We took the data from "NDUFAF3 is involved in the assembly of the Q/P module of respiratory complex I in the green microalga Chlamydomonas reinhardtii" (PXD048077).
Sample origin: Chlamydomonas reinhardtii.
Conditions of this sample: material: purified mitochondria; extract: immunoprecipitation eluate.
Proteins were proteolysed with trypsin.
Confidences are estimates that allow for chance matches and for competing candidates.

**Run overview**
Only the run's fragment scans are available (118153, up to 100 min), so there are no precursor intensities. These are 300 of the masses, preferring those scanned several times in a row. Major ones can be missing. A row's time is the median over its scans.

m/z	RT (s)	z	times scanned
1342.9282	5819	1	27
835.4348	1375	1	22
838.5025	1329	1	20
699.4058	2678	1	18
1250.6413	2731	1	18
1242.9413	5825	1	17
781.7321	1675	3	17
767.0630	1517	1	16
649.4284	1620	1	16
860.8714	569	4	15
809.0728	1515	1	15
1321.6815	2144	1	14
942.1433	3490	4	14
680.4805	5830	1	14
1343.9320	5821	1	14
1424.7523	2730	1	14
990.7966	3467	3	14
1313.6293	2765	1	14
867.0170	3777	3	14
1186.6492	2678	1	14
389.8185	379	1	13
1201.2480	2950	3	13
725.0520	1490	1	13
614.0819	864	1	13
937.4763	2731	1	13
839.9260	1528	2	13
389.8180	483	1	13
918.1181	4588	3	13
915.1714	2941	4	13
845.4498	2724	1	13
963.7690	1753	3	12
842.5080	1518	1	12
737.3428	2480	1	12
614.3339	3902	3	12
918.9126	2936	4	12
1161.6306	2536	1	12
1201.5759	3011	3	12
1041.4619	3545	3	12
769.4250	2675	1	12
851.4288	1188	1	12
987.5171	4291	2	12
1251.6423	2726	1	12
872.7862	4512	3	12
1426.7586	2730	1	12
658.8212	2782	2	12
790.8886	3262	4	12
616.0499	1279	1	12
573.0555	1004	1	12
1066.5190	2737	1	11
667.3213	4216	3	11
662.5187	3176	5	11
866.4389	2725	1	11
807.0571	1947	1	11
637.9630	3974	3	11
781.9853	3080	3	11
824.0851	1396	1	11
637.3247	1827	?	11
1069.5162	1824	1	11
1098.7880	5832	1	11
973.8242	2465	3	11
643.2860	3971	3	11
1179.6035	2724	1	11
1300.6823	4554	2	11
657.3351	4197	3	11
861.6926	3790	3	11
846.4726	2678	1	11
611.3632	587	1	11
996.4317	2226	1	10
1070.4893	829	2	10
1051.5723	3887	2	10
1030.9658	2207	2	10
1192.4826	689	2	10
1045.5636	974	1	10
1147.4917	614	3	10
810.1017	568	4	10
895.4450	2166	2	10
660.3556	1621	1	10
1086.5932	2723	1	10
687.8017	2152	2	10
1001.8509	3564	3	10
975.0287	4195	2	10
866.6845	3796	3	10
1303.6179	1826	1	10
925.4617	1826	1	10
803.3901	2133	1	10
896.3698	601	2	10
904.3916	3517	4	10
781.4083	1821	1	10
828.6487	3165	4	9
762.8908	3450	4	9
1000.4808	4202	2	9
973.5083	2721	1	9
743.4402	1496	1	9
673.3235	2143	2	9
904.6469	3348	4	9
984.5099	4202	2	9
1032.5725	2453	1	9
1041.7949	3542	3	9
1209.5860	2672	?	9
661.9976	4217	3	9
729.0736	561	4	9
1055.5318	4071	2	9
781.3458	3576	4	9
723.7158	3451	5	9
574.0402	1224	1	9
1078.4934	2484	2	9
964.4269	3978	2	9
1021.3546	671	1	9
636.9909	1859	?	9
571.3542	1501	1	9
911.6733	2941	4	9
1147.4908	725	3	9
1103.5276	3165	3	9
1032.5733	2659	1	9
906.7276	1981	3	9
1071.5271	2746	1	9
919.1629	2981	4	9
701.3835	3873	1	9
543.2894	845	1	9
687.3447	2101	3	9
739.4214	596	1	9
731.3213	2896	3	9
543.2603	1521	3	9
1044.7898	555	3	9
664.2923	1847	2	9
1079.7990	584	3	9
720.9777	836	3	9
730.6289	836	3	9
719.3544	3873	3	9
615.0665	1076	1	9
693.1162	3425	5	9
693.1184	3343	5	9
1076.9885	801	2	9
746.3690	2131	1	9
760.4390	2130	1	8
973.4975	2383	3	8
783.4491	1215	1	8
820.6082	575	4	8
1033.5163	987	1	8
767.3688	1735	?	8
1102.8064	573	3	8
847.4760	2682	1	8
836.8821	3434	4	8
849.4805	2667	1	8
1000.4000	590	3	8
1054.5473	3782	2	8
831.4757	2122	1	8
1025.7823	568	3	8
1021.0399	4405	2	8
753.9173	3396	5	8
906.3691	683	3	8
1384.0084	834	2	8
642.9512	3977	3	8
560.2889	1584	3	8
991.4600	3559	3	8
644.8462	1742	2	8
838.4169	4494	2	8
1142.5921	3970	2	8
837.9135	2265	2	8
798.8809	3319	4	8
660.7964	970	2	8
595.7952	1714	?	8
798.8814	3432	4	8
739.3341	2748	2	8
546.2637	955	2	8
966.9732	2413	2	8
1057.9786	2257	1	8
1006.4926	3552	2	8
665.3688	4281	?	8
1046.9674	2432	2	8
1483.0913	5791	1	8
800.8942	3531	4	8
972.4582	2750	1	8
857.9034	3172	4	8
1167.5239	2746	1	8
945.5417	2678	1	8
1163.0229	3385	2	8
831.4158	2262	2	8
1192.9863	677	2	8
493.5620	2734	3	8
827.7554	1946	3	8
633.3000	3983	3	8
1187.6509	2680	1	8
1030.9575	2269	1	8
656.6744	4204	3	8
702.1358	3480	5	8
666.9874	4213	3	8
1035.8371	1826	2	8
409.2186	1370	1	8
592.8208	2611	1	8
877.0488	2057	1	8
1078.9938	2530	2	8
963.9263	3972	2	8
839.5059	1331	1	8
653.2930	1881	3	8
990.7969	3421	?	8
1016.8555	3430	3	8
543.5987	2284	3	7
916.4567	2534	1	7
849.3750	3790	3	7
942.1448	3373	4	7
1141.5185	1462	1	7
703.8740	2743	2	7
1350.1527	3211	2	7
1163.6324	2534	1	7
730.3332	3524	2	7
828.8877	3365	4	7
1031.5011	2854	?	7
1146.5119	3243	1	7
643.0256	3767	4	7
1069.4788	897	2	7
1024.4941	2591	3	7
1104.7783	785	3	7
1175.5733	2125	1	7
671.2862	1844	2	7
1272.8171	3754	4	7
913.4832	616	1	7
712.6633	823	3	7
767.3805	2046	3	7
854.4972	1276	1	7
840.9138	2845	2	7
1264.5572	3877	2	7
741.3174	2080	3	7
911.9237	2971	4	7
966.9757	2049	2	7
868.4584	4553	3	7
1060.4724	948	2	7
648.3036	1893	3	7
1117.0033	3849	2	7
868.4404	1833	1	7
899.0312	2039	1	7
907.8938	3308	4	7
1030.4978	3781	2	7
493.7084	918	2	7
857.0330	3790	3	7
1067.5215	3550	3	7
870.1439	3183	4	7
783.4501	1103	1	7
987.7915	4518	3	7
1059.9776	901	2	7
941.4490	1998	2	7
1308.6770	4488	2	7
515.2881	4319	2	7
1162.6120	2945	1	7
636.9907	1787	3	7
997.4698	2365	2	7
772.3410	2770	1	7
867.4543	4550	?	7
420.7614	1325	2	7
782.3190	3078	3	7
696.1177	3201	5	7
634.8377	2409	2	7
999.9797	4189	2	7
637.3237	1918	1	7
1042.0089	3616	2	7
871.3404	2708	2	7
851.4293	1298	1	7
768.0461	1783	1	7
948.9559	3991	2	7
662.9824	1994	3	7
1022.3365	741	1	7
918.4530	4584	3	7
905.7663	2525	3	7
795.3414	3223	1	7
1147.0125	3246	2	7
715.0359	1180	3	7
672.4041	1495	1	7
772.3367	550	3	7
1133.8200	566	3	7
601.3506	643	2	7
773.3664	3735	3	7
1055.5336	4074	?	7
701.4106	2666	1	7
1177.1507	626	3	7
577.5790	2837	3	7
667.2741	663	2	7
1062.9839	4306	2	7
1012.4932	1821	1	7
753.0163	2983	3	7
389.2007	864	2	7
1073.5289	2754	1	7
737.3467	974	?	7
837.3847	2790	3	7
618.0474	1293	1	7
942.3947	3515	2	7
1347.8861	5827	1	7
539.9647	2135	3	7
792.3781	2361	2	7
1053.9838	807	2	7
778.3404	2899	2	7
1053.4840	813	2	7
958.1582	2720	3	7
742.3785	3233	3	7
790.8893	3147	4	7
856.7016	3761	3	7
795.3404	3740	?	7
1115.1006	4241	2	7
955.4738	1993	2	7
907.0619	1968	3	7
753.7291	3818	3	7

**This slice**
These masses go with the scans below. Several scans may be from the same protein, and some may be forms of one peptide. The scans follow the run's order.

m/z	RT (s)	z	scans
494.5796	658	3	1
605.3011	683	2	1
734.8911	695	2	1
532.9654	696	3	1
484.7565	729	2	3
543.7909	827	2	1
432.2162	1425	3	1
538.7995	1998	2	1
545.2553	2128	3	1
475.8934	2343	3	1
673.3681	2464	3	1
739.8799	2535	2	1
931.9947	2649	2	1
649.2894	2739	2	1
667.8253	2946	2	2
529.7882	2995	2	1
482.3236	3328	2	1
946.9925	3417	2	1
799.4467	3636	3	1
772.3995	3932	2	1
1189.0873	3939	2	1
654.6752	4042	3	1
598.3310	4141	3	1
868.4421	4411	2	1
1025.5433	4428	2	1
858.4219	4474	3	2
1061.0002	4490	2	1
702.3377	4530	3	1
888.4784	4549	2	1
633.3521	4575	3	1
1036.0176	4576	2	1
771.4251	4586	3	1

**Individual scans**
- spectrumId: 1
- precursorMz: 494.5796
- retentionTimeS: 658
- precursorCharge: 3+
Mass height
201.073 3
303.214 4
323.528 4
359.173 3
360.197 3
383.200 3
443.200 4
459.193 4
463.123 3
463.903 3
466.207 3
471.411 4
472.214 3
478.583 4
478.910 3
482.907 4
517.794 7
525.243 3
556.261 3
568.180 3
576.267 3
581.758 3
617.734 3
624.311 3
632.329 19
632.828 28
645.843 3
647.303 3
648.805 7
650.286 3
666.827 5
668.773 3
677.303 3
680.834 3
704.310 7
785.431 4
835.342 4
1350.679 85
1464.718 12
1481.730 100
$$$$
Interpretation: MSGGDHLHSGTVVGK
Est. probability: 90%
Interpreted peaks:
- 517.794: y10^2
- 632.329: y13^2
- 1350.679: y14
- 835.342: b8
- 666.827: y14-H2O^2
- 201.073: b2-H2O
- 632.828: y13^2+i

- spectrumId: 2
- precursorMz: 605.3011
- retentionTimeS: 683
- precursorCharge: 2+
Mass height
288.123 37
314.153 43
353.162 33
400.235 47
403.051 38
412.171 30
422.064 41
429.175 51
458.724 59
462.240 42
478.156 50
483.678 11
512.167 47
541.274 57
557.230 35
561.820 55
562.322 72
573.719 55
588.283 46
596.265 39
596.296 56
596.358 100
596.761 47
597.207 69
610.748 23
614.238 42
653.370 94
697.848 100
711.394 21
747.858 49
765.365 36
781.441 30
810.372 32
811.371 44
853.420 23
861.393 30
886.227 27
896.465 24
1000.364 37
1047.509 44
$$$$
Interpretation: GAGGADAGGPVAPGR
Est. probability: 90%
Interpreted peaks:
- 400.235: y4
- 596.358: y6
- 653.370: y7
- 781.441: y9
- 896.465: y10
- 541.274: y13^2
- 314.153: b5
- 429.175: b6
- 557.230: b8
- 810.372: b11
- 596.296: p-H2O^2

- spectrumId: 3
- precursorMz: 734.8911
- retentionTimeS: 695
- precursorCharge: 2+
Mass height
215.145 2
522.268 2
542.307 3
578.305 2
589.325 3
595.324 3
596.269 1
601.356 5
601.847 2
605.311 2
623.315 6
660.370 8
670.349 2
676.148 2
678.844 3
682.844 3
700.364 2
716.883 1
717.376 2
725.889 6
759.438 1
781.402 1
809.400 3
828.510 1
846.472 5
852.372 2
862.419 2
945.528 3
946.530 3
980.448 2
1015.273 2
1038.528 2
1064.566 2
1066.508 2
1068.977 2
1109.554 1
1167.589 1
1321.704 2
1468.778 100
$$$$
Interpretation: LTGDHVSVADAAGKK
Est. probability: 90%
Interpreted peaks:
- 589.325: y6
- 660.370: y7
- 759.438: y8
- 846.472: y9
- 945.528: y10
- 623.315: b6
- 809.400: b8
- 1066.508: b11
- 1064.566: y11-H2O
- 605.311: b6-H2O
- 725.889: p-H2O^2
- 1468.778: p
- 946.530: y10+i

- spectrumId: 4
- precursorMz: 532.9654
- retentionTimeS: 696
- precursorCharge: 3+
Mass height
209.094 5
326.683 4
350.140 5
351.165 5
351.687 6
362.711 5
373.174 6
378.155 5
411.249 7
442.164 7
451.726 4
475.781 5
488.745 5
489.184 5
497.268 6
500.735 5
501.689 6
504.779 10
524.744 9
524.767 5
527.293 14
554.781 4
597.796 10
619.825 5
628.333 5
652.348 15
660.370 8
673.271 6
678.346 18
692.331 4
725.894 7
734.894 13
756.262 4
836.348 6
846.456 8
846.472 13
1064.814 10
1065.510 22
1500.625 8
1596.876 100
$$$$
Interpretation: KLTGDHVSVADAAGKK
Est. probability: 90%
Interpreted peaks:
- 660.370: y7
- 846.472: y9
- 678.346: y14^2
- 734.894: y15^2
- 652.348: b6
- 504.779: b10^2
- 725.894: b15^2
- 527.293: p-NH3^3
- 1596.876: p
- 373.174: SVAD internal

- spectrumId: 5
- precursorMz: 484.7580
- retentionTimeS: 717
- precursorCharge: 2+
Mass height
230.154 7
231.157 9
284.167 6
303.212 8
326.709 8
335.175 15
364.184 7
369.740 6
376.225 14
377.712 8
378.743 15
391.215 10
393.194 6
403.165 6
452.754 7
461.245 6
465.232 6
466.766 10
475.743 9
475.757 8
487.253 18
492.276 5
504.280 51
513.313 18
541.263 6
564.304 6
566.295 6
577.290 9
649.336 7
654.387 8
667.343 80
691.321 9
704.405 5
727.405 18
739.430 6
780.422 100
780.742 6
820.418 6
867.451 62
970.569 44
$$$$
Interpretation: TSLYQQTK
Est. probability: 99%
Interpreted peaks:
- 376.225: y3
- 504.280: y4
- 667.343: y5
- 780.422: y6
- 867.451: y7
- 465.232: b4
- 230.154: y2-H2O
- 487.253: y4-NH3
- 649.336: y5-H2O
- 475.757: p-H2O^2
- 364.184: SLY internal

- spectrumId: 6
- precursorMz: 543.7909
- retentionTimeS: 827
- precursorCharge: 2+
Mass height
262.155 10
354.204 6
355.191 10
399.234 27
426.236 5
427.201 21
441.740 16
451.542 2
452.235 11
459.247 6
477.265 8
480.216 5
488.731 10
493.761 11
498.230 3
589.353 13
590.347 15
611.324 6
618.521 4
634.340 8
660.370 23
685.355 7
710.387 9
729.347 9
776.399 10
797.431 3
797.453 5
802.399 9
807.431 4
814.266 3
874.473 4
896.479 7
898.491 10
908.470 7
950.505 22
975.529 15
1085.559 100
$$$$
Interpretation: TSTHAIVMAR
Est. probability: 99%
Interpreted peaks:
- 589.353: y5
- 797.453: y7
- 399.234: y7^2
- 898.491: y8
- 427.201: b4
- 498.230: b5
- 611.324: b6
- 710.387: b7
- 459.247: y4-NH3
- 480.216: b5-H2O

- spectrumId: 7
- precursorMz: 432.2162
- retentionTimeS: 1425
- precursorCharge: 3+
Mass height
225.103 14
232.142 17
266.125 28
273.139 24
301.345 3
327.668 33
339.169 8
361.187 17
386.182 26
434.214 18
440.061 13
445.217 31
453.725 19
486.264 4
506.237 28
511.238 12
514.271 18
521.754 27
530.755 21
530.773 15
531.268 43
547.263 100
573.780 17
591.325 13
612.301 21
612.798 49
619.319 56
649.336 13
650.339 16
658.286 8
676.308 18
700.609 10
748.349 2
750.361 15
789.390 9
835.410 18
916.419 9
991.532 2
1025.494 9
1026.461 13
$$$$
Interpretation: AYRDLEWEGR
Est. probability: 90%
Interpreted peaks:
- 232.142: y2
- 361.187: y3
- 547.263: y4
- 676.308: y5
- 789.390: y6
- 530.755: y8^2
- 612.301: y9^2
- 506.237: b4
- 619.319: b5
- 748.349: b6
- 658.286: y5-H2O
- 521.754: y8-H2O^2
- 916.419: b7-H2O
- 591.325: a5

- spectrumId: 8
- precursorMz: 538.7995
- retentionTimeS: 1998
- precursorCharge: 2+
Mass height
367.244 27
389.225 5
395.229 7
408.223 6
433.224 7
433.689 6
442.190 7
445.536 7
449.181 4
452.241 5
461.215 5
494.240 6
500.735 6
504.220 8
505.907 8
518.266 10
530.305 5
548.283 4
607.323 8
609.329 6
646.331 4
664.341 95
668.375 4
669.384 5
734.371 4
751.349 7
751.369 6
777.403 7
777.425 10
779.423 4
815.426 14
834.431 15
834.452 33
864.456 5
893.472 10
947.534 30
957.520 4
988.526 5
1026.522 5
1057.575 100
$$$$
Interpretation: QLGIGAQFGGK picked at isotope +1
Est. probability: 99%
Interpreted peaks:
- 408.223: y4
- 607.323: y6
- 664.341: y7
- 777.425: y8
- 834.452: y9
- 947.534: y10
- 668.375: b7
- 395.229: b4-NH3
- 669.384: b7+i

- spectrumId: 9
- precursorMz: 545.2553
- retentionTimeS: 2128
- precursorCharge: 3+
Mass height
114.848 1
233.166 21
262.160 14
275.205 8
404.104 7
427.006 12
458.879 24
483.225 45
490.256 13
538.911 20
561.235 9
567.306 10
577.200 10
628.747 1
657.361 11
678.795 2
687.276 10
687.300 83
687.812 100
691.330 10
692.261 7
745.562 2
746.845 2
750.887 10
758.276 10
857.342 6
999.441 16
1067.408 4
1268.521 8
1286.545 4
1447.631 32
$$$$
Interpretation: FIPNYDAMDEYKK
Est. probability: 90%
Interpreted peaks:
- 275.205: y2
- 567.306: y4
- 999.441: y8
- 687.300: y11^2
- 678.795: y11-NH3^2
- 233.166: a2

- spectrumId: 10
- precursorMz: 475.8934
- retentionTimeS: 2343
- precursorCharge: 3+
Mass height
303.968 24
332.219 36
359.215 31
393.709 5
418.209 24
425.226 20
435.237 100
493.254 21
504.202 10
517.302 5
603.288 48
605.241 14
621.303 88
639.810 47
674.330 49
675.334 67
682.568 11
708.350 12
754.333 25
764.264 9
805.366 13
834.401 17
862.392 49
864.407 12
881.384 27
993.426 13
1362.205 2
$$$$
Interpretation: KVMWEMGEPYR
Est. probability: 99%
Interpreted peaks:
- 435.237: y3
- 621.303: y5
- 881.384: y7
- 359.215: b3
- 674.330: b5
- 805.366: b6
- 862.392: b7
- 418.209: y3-NH3
- 603.288: y5-H2O
- 834.401: a7

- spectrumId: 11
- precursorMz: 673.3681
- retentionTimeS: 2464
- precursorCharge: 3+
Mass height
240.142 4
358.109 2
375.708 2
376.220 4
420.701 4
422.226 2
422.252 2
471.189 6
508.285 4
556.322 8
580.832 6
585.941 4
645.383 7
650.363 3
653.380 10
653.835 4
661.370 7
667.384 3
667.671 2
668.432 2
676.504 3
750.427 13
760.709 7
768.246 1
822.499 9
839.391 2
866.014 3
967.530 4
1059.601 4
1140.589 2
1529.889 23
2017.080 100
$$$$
Interpretation: (ac)-MDSLLQKPGQKPPPVQGR
Est. probability: 90%
Interpreted peaks:
- 556.322: y5
- 653.380: y6
- 750.427: y7
- 580.832: y11^2
- 1529.889: y14
- 1140.589: b10
- 358.109: b3-H2O
- 471.189: b4-H2O

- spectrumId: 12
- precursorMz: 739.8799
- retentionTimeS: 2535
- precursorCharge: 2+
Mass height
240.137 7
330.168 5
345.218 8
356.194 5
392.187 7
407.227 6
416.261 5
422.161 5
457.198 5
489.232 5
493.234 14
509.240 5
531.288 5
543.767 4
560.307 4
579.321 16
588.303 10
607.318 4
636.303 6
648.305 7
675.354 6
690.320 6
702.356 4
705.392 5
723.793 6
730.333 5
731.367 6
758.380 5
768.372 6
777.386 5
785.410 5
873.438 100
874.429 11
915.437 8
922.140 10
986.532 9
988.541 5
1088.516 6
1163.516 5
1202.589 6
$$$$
Interpretation: YLDTLPTSGN(deam)ALGR
Est. probability: 98%
Interpreted peaks:
- 345.218: y3
- 416.261: y4
- 531.288: y5
- 588.303: y6
- 675.354: y7
- 873.438: y9
- 986.532: y10
- 1202.589: y12
- 392.187: b3
- 493.234: b4
- 758.380: y8-H2O
- 731.367: p-NH3^2
- 330.168: LDT internal

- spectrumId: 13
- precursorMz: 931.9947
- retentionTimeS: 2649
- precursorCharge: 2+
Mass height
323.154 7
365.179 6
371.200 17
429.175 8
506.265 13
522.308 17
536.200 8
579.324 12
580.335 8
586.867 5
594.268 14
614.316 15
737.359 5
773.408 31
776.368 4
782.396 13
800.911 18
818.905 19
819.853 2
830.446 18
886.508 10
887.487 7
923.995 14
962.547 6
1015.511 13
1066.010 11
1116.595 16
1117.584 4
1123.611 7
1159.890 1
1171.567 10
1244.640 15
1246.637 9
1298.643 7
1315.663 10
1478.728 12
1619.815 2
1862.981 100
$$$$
Interpretation: IIGTYAQTELGHGTFVR
Est. probability: 99%
Interpreted peaks:
- 522.308: y4
- 579.324: y5
- 773.408: y7
- 1116.595: y10
- 1244.640: y11
- 1315.663: y12
- 1478.728: y13
- 818.905: y15^2
- 614.316: y11-NH3^2
- 1298.643: y12-NH3
- 830.446: b8-H2O
- 1862.981: p

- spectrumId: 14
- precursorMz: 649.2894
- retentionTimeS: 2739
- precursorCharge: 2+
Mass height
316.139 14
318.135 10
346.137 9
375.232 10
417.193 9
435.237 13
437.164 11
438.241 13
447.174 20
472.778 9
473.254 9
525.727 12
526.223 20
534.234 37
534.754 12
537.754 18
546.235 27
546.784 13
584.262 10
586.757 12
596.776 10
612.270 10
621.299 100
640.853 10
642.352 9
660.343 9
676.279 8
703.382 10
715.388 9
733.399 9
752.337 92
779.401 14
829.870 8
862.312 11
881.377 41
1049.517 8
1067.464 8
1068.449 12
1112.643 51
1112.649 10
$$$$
Against scan 10, the neutral mass is about 128.09 Da lighter. The peaks in common include scan 10's y3, y5 and y7. Moved by the same mass: that scan's b5 to 546.235 (b4 here).
Interpretation: VMWEMGEPYR
Est. probability: 99%
Interpreted peaks:
- 435.237: y3
- 621.299: y5
- 752.337: y6
- 881.377: y7
- 1067.464: y8
- 534.234: y8^2
- 417.193: b3
- 546.235: b4
- 525.727: y8-NH3^2

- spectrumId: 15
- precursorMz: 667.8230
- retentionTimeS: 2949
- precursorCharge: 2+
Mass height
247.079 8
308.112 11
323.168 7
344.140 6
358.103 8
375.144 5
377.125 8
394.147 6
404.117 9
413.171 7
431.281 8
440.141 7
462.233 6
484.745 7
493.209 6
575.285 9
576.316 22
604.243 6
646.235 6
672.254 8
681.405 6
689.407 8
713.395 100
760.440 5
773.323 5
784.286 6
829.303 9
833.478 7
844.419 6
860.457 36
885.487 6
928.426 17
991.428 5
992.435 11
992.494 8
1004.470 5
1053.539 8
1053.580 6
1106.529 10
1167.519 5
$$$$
Interpretation: VEDMFPADAIAR
Est. probability: 90%
Interpreted peaks:
- 713.395: y7
- 860.457: y8
- 1106.529: y10
- 344.140: b3
- 604.243: b5-H2O

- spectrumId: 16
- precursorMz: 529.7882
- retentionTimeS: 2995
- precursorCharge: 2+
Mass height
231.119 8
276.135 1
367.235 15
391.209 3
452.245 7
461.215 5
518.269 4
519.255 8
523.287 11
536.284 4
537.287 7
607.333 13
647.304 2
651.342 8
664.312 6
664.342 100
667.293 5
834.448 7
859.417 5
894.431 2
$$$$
Interpretation: (pyro)-QLGIGAQFGGK
Est. probability: 99%
Interpreted peaks:
- 536.284: y5
- 664.342: y7
- 834.448: y9
- 452.245: b5
- 523.287: b6
- 651.342: b7
- 519.255: y5-NH3
- 276.135: QF internal

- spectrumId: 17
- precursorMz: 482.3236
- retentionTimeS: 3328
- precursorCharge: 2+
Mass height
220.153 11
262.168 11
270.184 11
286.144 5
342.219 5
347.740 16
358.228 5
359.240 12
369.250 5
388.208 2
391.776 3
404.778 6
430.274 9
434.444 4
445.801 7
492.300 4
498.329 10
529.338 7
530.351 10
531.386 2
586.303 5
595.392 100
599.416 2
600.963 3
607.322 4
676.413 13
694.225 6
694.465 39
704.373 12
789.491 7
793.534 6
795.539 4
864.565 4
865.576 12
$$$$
Interpretation: VAVVPLLPR
Est. probability: 98%
Interpreted peaks:
- 595.392: y5
- 694.465: y6
- 347.740: y6^2
- 793.534: y7
- 864.565: y8
- 270.184: b3
- 369.250: b4

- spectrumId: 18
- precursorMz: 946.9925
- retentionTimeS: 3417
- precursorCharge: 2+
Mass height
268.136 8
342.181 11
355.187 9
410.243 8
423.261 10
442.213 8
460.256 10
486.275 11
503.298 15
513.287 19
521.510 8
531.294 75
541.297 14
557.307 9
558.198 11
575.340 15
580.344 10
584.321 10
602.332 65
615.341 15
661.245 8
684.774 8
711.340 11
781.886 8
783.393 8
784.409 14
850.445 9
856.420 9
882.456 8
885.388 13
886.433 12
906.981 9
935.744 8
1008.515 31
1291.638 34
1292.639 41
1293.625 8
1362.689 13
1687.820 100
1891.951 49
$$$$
Interpretation: AFLGAAAPWPQAGGGPPEAK
Est. probability: 90%
Interpreted peaks:
- 541.297: y5
- 783.393: y9
- 1008.515: y11
- 1291.638: y13
- 1362.689: y14
- 460.256: b5
- 531.294: b6
- 602.332: b7
- 513.287: b6-H2O
- 584.321: b7-H2O
- 503.298: a6
- 1292.639: y13+i

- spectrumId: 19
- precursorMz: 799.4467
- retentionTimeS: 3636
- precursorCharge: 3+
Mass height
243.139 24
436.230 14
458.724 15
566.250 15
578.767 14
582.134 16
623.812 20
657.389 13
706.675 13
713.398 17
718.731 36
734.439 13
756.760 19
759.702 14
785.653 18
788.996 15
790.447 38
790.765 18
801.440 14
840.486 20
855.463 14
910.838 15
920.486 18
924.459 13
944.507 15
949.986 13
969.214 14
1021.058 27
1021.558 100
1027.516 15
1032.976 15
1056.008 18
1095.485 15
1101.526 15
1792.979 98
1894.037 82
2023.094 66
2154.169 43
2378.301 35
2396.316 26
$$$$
Interpretation: EIIFTNVGNPHALGAKPLTFTR
Est. probability: 60%
Interpreted peaks:
- 790.447: y15^2
- 1792.979: y17
- 1894.037: y18
- 1021.058: y19^2
- 2154.169: y20
- 718.731: y20^3
- 2023.094: y19-H2O
- 2396.316: p

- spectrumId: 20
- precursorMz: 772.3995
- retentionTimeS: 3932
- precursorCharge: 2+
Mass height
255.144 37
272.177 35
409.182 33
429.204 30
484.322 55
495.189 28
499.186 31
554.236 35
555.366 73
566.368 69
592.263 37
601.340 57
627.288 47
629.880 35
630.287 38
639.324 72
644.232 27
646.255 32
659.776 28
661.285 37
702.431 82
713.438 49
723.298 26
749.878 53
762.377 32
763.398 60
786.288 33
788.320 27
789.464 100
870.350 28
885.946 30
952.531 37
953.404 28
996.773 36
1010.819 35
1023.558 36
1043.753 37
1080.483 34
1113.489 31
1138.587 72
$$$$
Interpretation: ELYDAYSFAVIPR
Est. probability: 99%
Interpreted peaks:
- 272.177: y2
- 484.322: y4
- 555.366: y5
- 702.431: y6
- 789.464: y7
- 952.531: y8
- 1023.558: y9
- 1138.587: y10
- 592.263: b5
- 255.144: y2-NH3
- 763.398: p-H2O^2

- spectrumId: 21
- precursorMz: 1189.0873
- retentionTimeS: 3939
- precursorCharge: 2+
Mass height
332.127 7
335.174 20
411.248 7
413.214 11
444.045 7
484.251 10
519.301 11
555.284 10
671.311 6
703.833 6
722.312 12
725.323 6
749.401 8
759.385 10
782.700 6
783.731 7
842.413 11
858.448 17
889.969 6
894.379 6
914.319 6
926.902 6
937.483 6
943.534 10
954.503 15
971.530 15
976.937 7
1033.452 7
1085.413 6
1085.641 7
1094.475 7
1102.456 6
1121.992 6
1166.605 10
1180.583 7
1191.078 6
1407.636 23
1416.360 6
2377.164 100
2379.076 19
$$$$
Interpretation: NANIAAGFVLPGC(cam)QDTGTAAIMGK
Est. probability: 90%
Interpreted peaks:
- 335.174: y3
- 519.301: y5
- 703.833: y14^2
- 413.214: b4
- 484.251: b5
- 555.284: b6
- 759.385: b8
- 858.448: b9
- 971.530: b10
- 954.503: b10-NH3
- 943.534: a10
- 1180.583: p-NH3^2
- 2377.164: p

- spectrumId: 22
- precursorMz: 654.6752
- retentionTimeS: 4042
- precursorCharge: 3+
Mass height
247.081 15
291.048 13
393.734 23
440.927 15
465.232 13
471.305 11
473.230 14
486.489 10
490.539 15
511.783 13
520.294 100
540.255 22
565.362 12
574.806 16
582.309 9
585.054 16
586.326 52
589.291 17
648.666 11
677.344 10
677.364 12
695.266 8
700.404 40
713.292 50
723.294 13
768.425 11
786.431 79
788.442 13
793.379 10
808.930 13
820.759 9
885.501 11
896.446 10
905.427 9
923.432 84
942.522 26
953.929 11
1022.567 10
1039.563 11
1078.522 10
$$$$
Interpretation: DMDTHLPLPGVSIGDIGPK
Est. probability: 90%
Interpreted peaks:
- 586.326: y6
- 786.431: y8
- 885.501: y9
- 942.522: y10
- 1039.563: y11
- 520.294: y11^2
- 713.292: b6
- 923.432: b8
- 768.425: y8-H2O
- 1022.567: y11-NH3
- 511.783: y11-NH3^2
- 905.427: b8-H2O
- 648.666: p-H2O^3

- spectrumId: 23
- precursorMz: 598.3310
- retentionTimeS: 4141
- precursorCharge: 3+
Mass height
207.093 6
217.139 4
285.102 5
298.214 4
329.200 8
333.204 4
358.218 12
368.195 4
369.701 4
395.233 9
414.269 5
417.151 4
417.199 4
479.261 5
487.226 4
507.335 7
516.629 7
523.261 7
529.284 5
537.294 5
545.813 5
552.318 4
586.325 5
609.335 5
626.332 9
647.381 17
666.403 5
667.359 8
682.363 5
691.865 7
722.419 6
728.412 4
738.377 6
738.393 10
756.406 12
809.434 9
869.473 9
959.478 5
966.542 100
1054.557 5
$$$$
Interpretation: QVLALC(cam)AAPFLLDHPK
Est. probability: 90%
Interpreted peaks:
- 609.335: y5
- 722.419: y6
- 966.542: y8
- 756.406: b7
- 682.363: y12-H2O^2
- 395.233: b4-NH3
- 667.359: b6-H2O
- 738.393: b7-H2O
- 809.434: b8-H2O
- 728.412: a7
- 298.214: LAL internal
- 479.261: LLDH internal
- 586.325: PFLLD internal

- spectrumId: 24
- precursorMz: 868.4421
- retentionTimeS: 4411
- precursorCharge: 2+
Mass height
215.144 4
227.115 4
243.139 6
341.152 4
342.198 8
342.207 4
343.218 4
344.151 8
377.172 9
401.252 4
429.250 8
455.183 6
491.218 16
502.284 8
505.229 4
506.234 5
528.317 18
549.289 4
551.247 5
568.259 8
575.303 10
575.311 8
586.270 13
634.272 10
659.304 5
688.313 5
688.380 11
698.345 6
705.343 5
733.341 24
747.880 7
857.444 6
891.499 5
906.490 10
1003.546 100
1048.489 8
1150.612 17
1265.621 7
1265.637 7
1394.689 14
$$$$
Interpretation: IEVEDFPAFIVVDDK
Est. probability: 99%
Interpreted peaks:
- 377.172: y3
- 575.303: y5
- 688.380: y6
- 906.490: y8
- 1003.546: y9
- 502.284: y9^2
- 1150.612: y10
- 1265.637: y11
- 1394.689: y12
- 342.198: b3
- 586.270: b5
- 733.341: b6
- 1048.489: b9
- 568.259: b5-H2O
- 705.343: a6
- 429.250: PAFI internal
- 528.317: PAFIV internal

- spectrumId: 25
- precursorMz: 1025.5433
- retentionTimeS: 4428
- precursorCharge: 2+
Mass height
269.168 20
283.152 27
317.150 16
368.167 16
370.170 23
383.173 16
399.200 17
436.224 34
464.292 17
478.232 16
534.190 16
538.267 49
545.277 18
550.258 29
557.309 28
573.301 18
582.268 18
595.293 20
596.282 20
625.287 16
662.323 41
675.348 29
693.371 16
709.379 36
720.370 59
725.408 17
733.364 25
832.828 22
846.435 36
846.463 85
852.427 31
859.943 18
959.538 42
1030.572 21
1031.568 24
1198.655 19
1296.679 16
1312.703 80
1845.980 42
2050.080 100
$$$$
Interpretation: GFYLGSIGGPAAILAQNC(cam)IK
Est. probability: 99%
Interpreted peaks:
- 662.323: y5
- 733.364: y6
- 846.463: y7
- 959.538: y8
- 1030.572: y9
- 1198.655: y11
- 1312.703: y13
- 1845.980: y18
- 368.167: b3
- 538.267: b5
- 625.287: b6
- 852.427: b9
- 720.370: b7-H2O
- 2050.080: p
- 1031.568: y9+i

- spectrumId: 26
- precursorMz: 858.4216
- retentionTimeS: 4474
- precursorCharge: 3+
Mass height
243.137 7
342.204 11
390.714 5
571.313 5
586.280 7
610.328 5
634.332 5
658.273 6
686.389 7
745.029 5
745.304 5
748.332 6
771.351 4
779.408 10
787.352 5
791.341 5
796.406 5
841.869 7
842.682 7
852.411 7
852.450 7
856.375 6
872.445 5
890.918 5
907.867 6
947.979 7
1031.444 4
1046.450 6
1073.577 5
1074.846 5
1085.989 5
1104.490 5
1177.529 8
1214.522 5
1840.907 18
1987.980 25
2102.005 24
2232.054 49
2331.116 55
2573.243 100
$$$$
Against scan 24, this peptide measures about 837.37 Da heavier. Recurring here: scan 24's b3 and b5. Shifted by that mass: scan 24's y3 to 1214.522 (y10 here), y9 to 1840.907 (y16 here), y10 to 1987.980 (y17 here), y12 to 2232.054 (y19 here).
Interpretation: IEVEDFPAFIVVDDKGN(deam)DFFQK
Est. probability: 50%
Runners-up: IEVEDFPAFIVVDDKGNDFFQ(deam)K [25%]
Interpreted peaks for the leading candidate:
- 856.375: y7
- 1214.522: y10
- 872.445: y15^2
- 1840.907: y16
- 1987.980: y17
- 2232.054: y19
- 2331.116: y20
- 243.137: b2
- 342.204: b3
- 586.280: b5
- 852.411: p-H2O^3
- 2573.243: p

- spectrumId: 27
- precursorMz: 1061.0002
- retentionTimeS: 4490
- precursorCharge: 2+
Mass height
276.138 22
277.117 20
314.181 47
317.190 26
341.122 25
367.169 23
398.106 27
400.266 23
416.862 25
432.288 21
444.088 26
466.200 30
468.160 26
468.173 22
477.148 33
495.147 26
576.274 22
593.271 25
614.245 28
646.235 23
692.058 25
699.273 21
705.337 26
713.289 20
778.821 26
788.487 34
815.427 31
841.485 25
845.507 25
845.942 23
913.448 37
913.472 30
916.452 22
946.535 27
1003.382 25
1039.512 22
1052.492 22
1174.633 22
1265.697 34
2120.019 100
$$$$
Interpretation: M(ox)DSYVDEFMAAGGSLVTLAK
Est. probability: 90%
Interpreted peaks:
- 432.288: y4
- 788.487: y8
- 845.507: y9
- 1265.697: y13
- 1003.382: b8
- 495.147: b4-H2O
- 1052.492: p-NH3^2

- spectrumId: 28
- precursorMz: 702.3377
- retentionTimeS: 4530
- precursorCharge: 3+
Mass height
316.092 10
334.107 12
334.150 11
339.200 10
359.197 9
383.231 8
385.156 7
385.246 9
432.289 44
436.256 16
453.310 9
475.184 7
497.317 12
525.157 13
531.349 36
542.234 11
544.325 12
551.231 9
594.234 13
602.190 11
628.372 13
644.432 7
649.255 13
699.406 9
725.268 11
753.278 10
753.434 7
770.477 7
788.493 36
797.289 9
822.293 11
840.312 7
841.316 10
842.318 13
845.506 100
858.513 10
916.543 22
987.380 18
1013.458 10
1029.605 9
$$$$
Against scan 27, the neutral mass is about 15.99 Da lighter. Recurring here: scan 27's y4, y8 and y9. Shifted by that mass: scan 27's b8 to 987.380.
Interpretation: MDSYVDEFMAAGGSLVTLAK
Est. probability: 90%
Interpreted peaks:
- 432.289: y4
- 531.349: y5
- 644.432: y6
- 788.493: y8
- 845.506: y9
- 916.543: y10
- 334.107: b3
- 840.312: b7
- 987.380: b8
- 770.477: y8-H2O
- 316.092: b3-H2O
- 822.293: b7-H2O
- 385.246: VTLA internal

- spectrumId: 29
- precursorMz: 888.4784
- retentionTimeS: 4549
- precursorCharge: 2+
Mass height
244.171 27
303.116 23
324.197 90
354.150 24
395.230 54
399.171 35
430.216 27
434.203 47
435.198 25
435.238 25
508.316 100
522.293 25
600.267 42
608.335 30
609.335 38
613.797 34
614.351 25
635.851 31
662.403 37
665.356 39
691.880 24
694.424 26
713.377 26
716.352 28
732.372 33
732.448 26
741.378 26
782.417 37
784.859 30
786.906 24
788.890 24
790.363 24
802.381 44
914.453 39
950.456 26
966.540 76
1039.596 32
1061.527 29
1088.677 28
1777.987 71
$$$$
Interpretation: (pyro)-QVLALC(cam)AAPFLLDHPK
Est. probability: 90%
Interpreted peaks:
- 609.335: y5
- 966.540: y8
- 324.197: b3
- 395.230: b4
- 508.316: b5

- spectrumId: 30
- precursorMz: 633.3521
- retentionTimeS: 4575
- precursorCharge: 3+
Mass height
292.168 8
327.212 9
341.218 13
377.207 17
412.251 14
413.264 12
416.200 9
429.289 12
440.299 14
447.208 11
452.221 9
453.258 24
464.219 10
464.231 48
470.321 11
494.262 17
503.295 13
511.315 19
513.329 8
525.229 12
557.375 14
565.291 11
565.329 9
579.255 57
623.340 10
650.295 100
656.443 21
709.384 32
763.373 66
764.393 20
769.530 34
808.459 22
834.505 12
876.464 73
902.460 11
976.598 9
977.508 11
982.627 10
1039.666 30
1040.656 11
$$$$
Interpretation: VLQVAPEALTLLADSAMR
Est. probability: 99%
Interpreted peaks:
- 464.231: y4
- 579.255: y5
- 650.295: y6
- 763.373: y7
- 876.464: y8
- 977.508: y9
- 341.218: b3
- 511.315: b5
- 808.459: b8
- 447.208: y4-NH3
Probably co-isolated: LLGNVLVVVLAR, 2+, precursor 633.42. Ions: y5 557.375, y6 656.443, y7 769.530, y10 1039.666

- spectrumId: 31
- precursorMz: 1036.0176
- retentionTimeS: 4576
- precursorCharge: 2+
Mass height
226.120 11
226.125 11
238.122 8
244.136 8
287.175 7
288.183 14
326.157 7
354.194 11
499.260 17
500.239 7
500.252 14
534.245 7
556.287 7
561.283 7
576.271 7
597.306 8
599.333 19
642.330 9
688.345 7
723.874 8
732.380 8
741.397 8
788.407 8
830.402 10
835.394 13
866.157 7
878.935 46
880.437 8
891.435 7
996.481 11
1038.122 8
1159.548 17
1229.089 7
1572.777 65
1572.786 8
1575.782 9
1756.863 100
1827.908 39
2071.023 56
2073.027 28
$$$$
Interpretation: ATAAPSPAFVYQELFEMAK
Est. probability: 45%
Interpreted peaks:
- 1572.777: y13
- 830.402: y14^2
- 1756.863: y15
- 878.935: y15^2
- 1827.908: y16
- 499.260: b6
- 226.120: b3-H2O
- 1575.782: b15-H2O
- 2071.023: p
- 500.252: PSPAF internal

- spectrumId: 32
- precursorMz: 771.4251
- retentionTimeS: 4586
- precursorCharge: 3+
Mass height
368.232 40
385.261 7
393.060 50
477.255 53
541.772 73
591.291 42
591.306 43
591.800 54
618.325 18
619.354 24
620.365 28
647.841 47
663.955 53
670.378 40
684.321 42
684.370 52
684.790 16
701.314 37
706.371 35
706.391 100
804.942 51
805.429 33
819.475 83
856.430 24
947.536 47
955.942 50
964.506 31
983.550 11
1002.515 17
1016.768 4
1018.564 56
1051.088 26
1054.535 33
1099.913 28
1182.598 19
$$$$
Interpretation: VNLNRPMQEVLAQLSSFPIR
Est. probability: 90%
Interpreted peaks:
- 385.261: y3
- 619.354: y5
- 706.391: y6
- 819.475: y7
- 947.536: y8
- 1018.564: y9
- 477.255: b8^2
- 541.772: b9^2
- 591.306: b10^2
- 647.841: b11^2
- 964.506: b17^2
- 368.232: y3-NH3

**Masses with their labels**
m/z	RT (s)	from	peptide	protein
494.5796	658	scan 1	MSGGDHLHSGTVVGK	rbcL
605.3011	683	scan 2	GAGGADAGGPVAPGR	COQ5
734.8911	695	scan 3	LTGDHVSVADAAGKK	fumarate hydratase (A8HYA9)
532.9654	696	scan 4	KLTGDHVSVADAAGKK	fumarate hydratase (A8HYA9)
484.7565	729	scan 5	TSLYQQTK	fumarate hydratase (A8HYA9)
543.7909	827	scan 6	TSTHAIVMAR	Acyl-coenzyme A oxidase (A0A2K3CU56)
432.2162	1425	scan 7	AYRDLEWEGR	fumarate hydratase (A8HYA9)
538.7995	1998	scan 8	QLGIGAQFGGK picked at isotope +1	fumarate hydratase (A8HYA9)
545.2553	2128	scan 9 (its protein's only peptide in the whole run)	FIPNYDAMDEYKK	NADH dehydrogenase [ubiquinone] 1 beta subcomplex subunit 9 (Q6UKY8) (rests on one peptide)
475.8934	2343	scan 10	KVMWEMGEPYR	Aminotransferase class I/classII large domain-containing protein (A8HZZ4)
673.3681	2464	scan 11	(ac)-MDSLLQKPGQKPPPVQGR	EF-hand domain-containing protein (A0A2K3E6Z0)
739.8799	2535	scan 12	YLDTLPTSGN(deam)ALGR	fumarate hydratase (A8HYA9)
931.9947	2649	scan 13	IIGTYAQTELGHGTFVR	Acyl-coenzyme A oxidase (A0A2K3CU56)
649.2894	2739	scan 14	VMWEMGEPYR	Aminotransferase class I/classII large domain-containing protein (A8HZZ4)
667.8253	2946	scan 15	VEDMFPADAIAR	Aminotransferase class I/classII large domain-containing protein (A8HZZ4)
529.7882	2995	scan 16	(pyro)-QLGIGAQFGGK	fumarate hydratase (A8HYA9)
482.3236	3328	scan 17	VAVVPLLPR	AMP-dependent synthetase/ligase domain-containing protein (A0A2K3CQN8)
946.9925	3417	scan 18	AFLGAAAPWPQAGGGPPEAK	AMP-dependent synthetase/ligase domain-containing protein (A0A2K3CQN8)
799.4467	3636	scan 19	EIIFTNVGNPHALGAKPLTFTR (uncertain)	Aminotransferase class I/classII large domain-containing protein (A8HZZ4), if the peptide is right
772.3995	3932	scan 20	ELYDAYSFAVIPR	COQ5
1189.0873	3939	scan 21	NANIAAGFVLPGC(cam)QDTGTAAIMGK	fumarate hydratase (A8HYA9)
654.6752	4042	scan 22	DMDTHLPLPGVSIGDIGPK	Acyl-coenzyme A oxidase (A0A2K3CU56)
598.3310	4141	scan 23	QVLALC(cam)AAPFLLDHPK	Aminotransferase class I/classII large domain-containing protein (A8HZZ4)
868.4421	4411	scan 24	IEVEDFPAFIVVDDK	fumarate hydratase (A8HYA9)
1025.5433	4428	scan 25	GFYLGSIGGPAAILAQNC(cam)IK	fumarate hydratase (A8HYA9)
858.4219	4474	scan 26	IEVEDFPAFIVVDDKGN(deam)DFFQK (uncertain)	fumarate hydratase (A8HYA9), if the peptide is right
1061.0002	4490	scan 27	M(ox)DSYVDEFMAAGGSLVTLAK	fumarate hydratase (A8HYA9)
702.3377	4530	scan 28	MDSYVDEFMAAGGSLVTLAK	fumarate hydratase (A8HYA9)
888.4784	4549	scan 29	(pyro)-QVLALC(cam)AAPFLLDHPK	Aminotransferase class I/classII large domain-containing protein (A8HZZ4)
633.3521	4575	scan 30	VLQVAPEALTLLADSAMR	fumarate hydratase (A8HYA9)
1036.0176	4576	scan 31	ATAAPSPAFVYQELFEMAK (only a guess)	fumarate hydratase (A8HYA9), if the peptide is right
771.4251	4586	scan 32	VNLNRPMQEVLAQLSSFPIR	fumarate hydratase (A8HYA9)

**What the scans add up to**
- Scans 2 and 20: 2 peptides of 2-methoxy-6-polyprenyl-1,4-benzoquinol methylase, mitochondrial (COQ5, A0A2K3DS72). These scans cover residues 223-237 and 331-343 of its 401 residues.
- Scans 3, 4, 5, 7, 8, 12, 16, 21, 24, 25, 27, 28, 30 and 32: 12 peptides of fumarate hydratase (CHLRE_06g254400v5, A8HYA9). These scans cover residues 72-105, 142-165, 242-249, 301-324, 331-341, 410-429, 493-512, 528-547 and 565-579 of its 589 residues. Scans 26 and 31 may belong here too.
- Scans 6, 13 and 22: 3 peptides of Acyl-coenzyme A oxidase (CHLRE_16g689050v5, A0A2K3CU56). These scans cover residues 158-174, 209-218 and 242-260 of its 735 residues.
- Scans 10, 14, 15, 23 and 29: 4 peptides of Aminotransferase class I/classII large domain-containing protein (CHLRE_10g451950v5, A8HZZ4). These scans cover residues 109-136 and 316-326 of its 521 residues. Scan 19 may belong here too.
- Scans 17 and 18: 2 peptides of AMP-dependent synthetase/ligase domain-containing protein (CHLRE_17g726700v5, A0A2K3CQN8). These scans cover residues 349-368 and 857-865 of its 888 residues.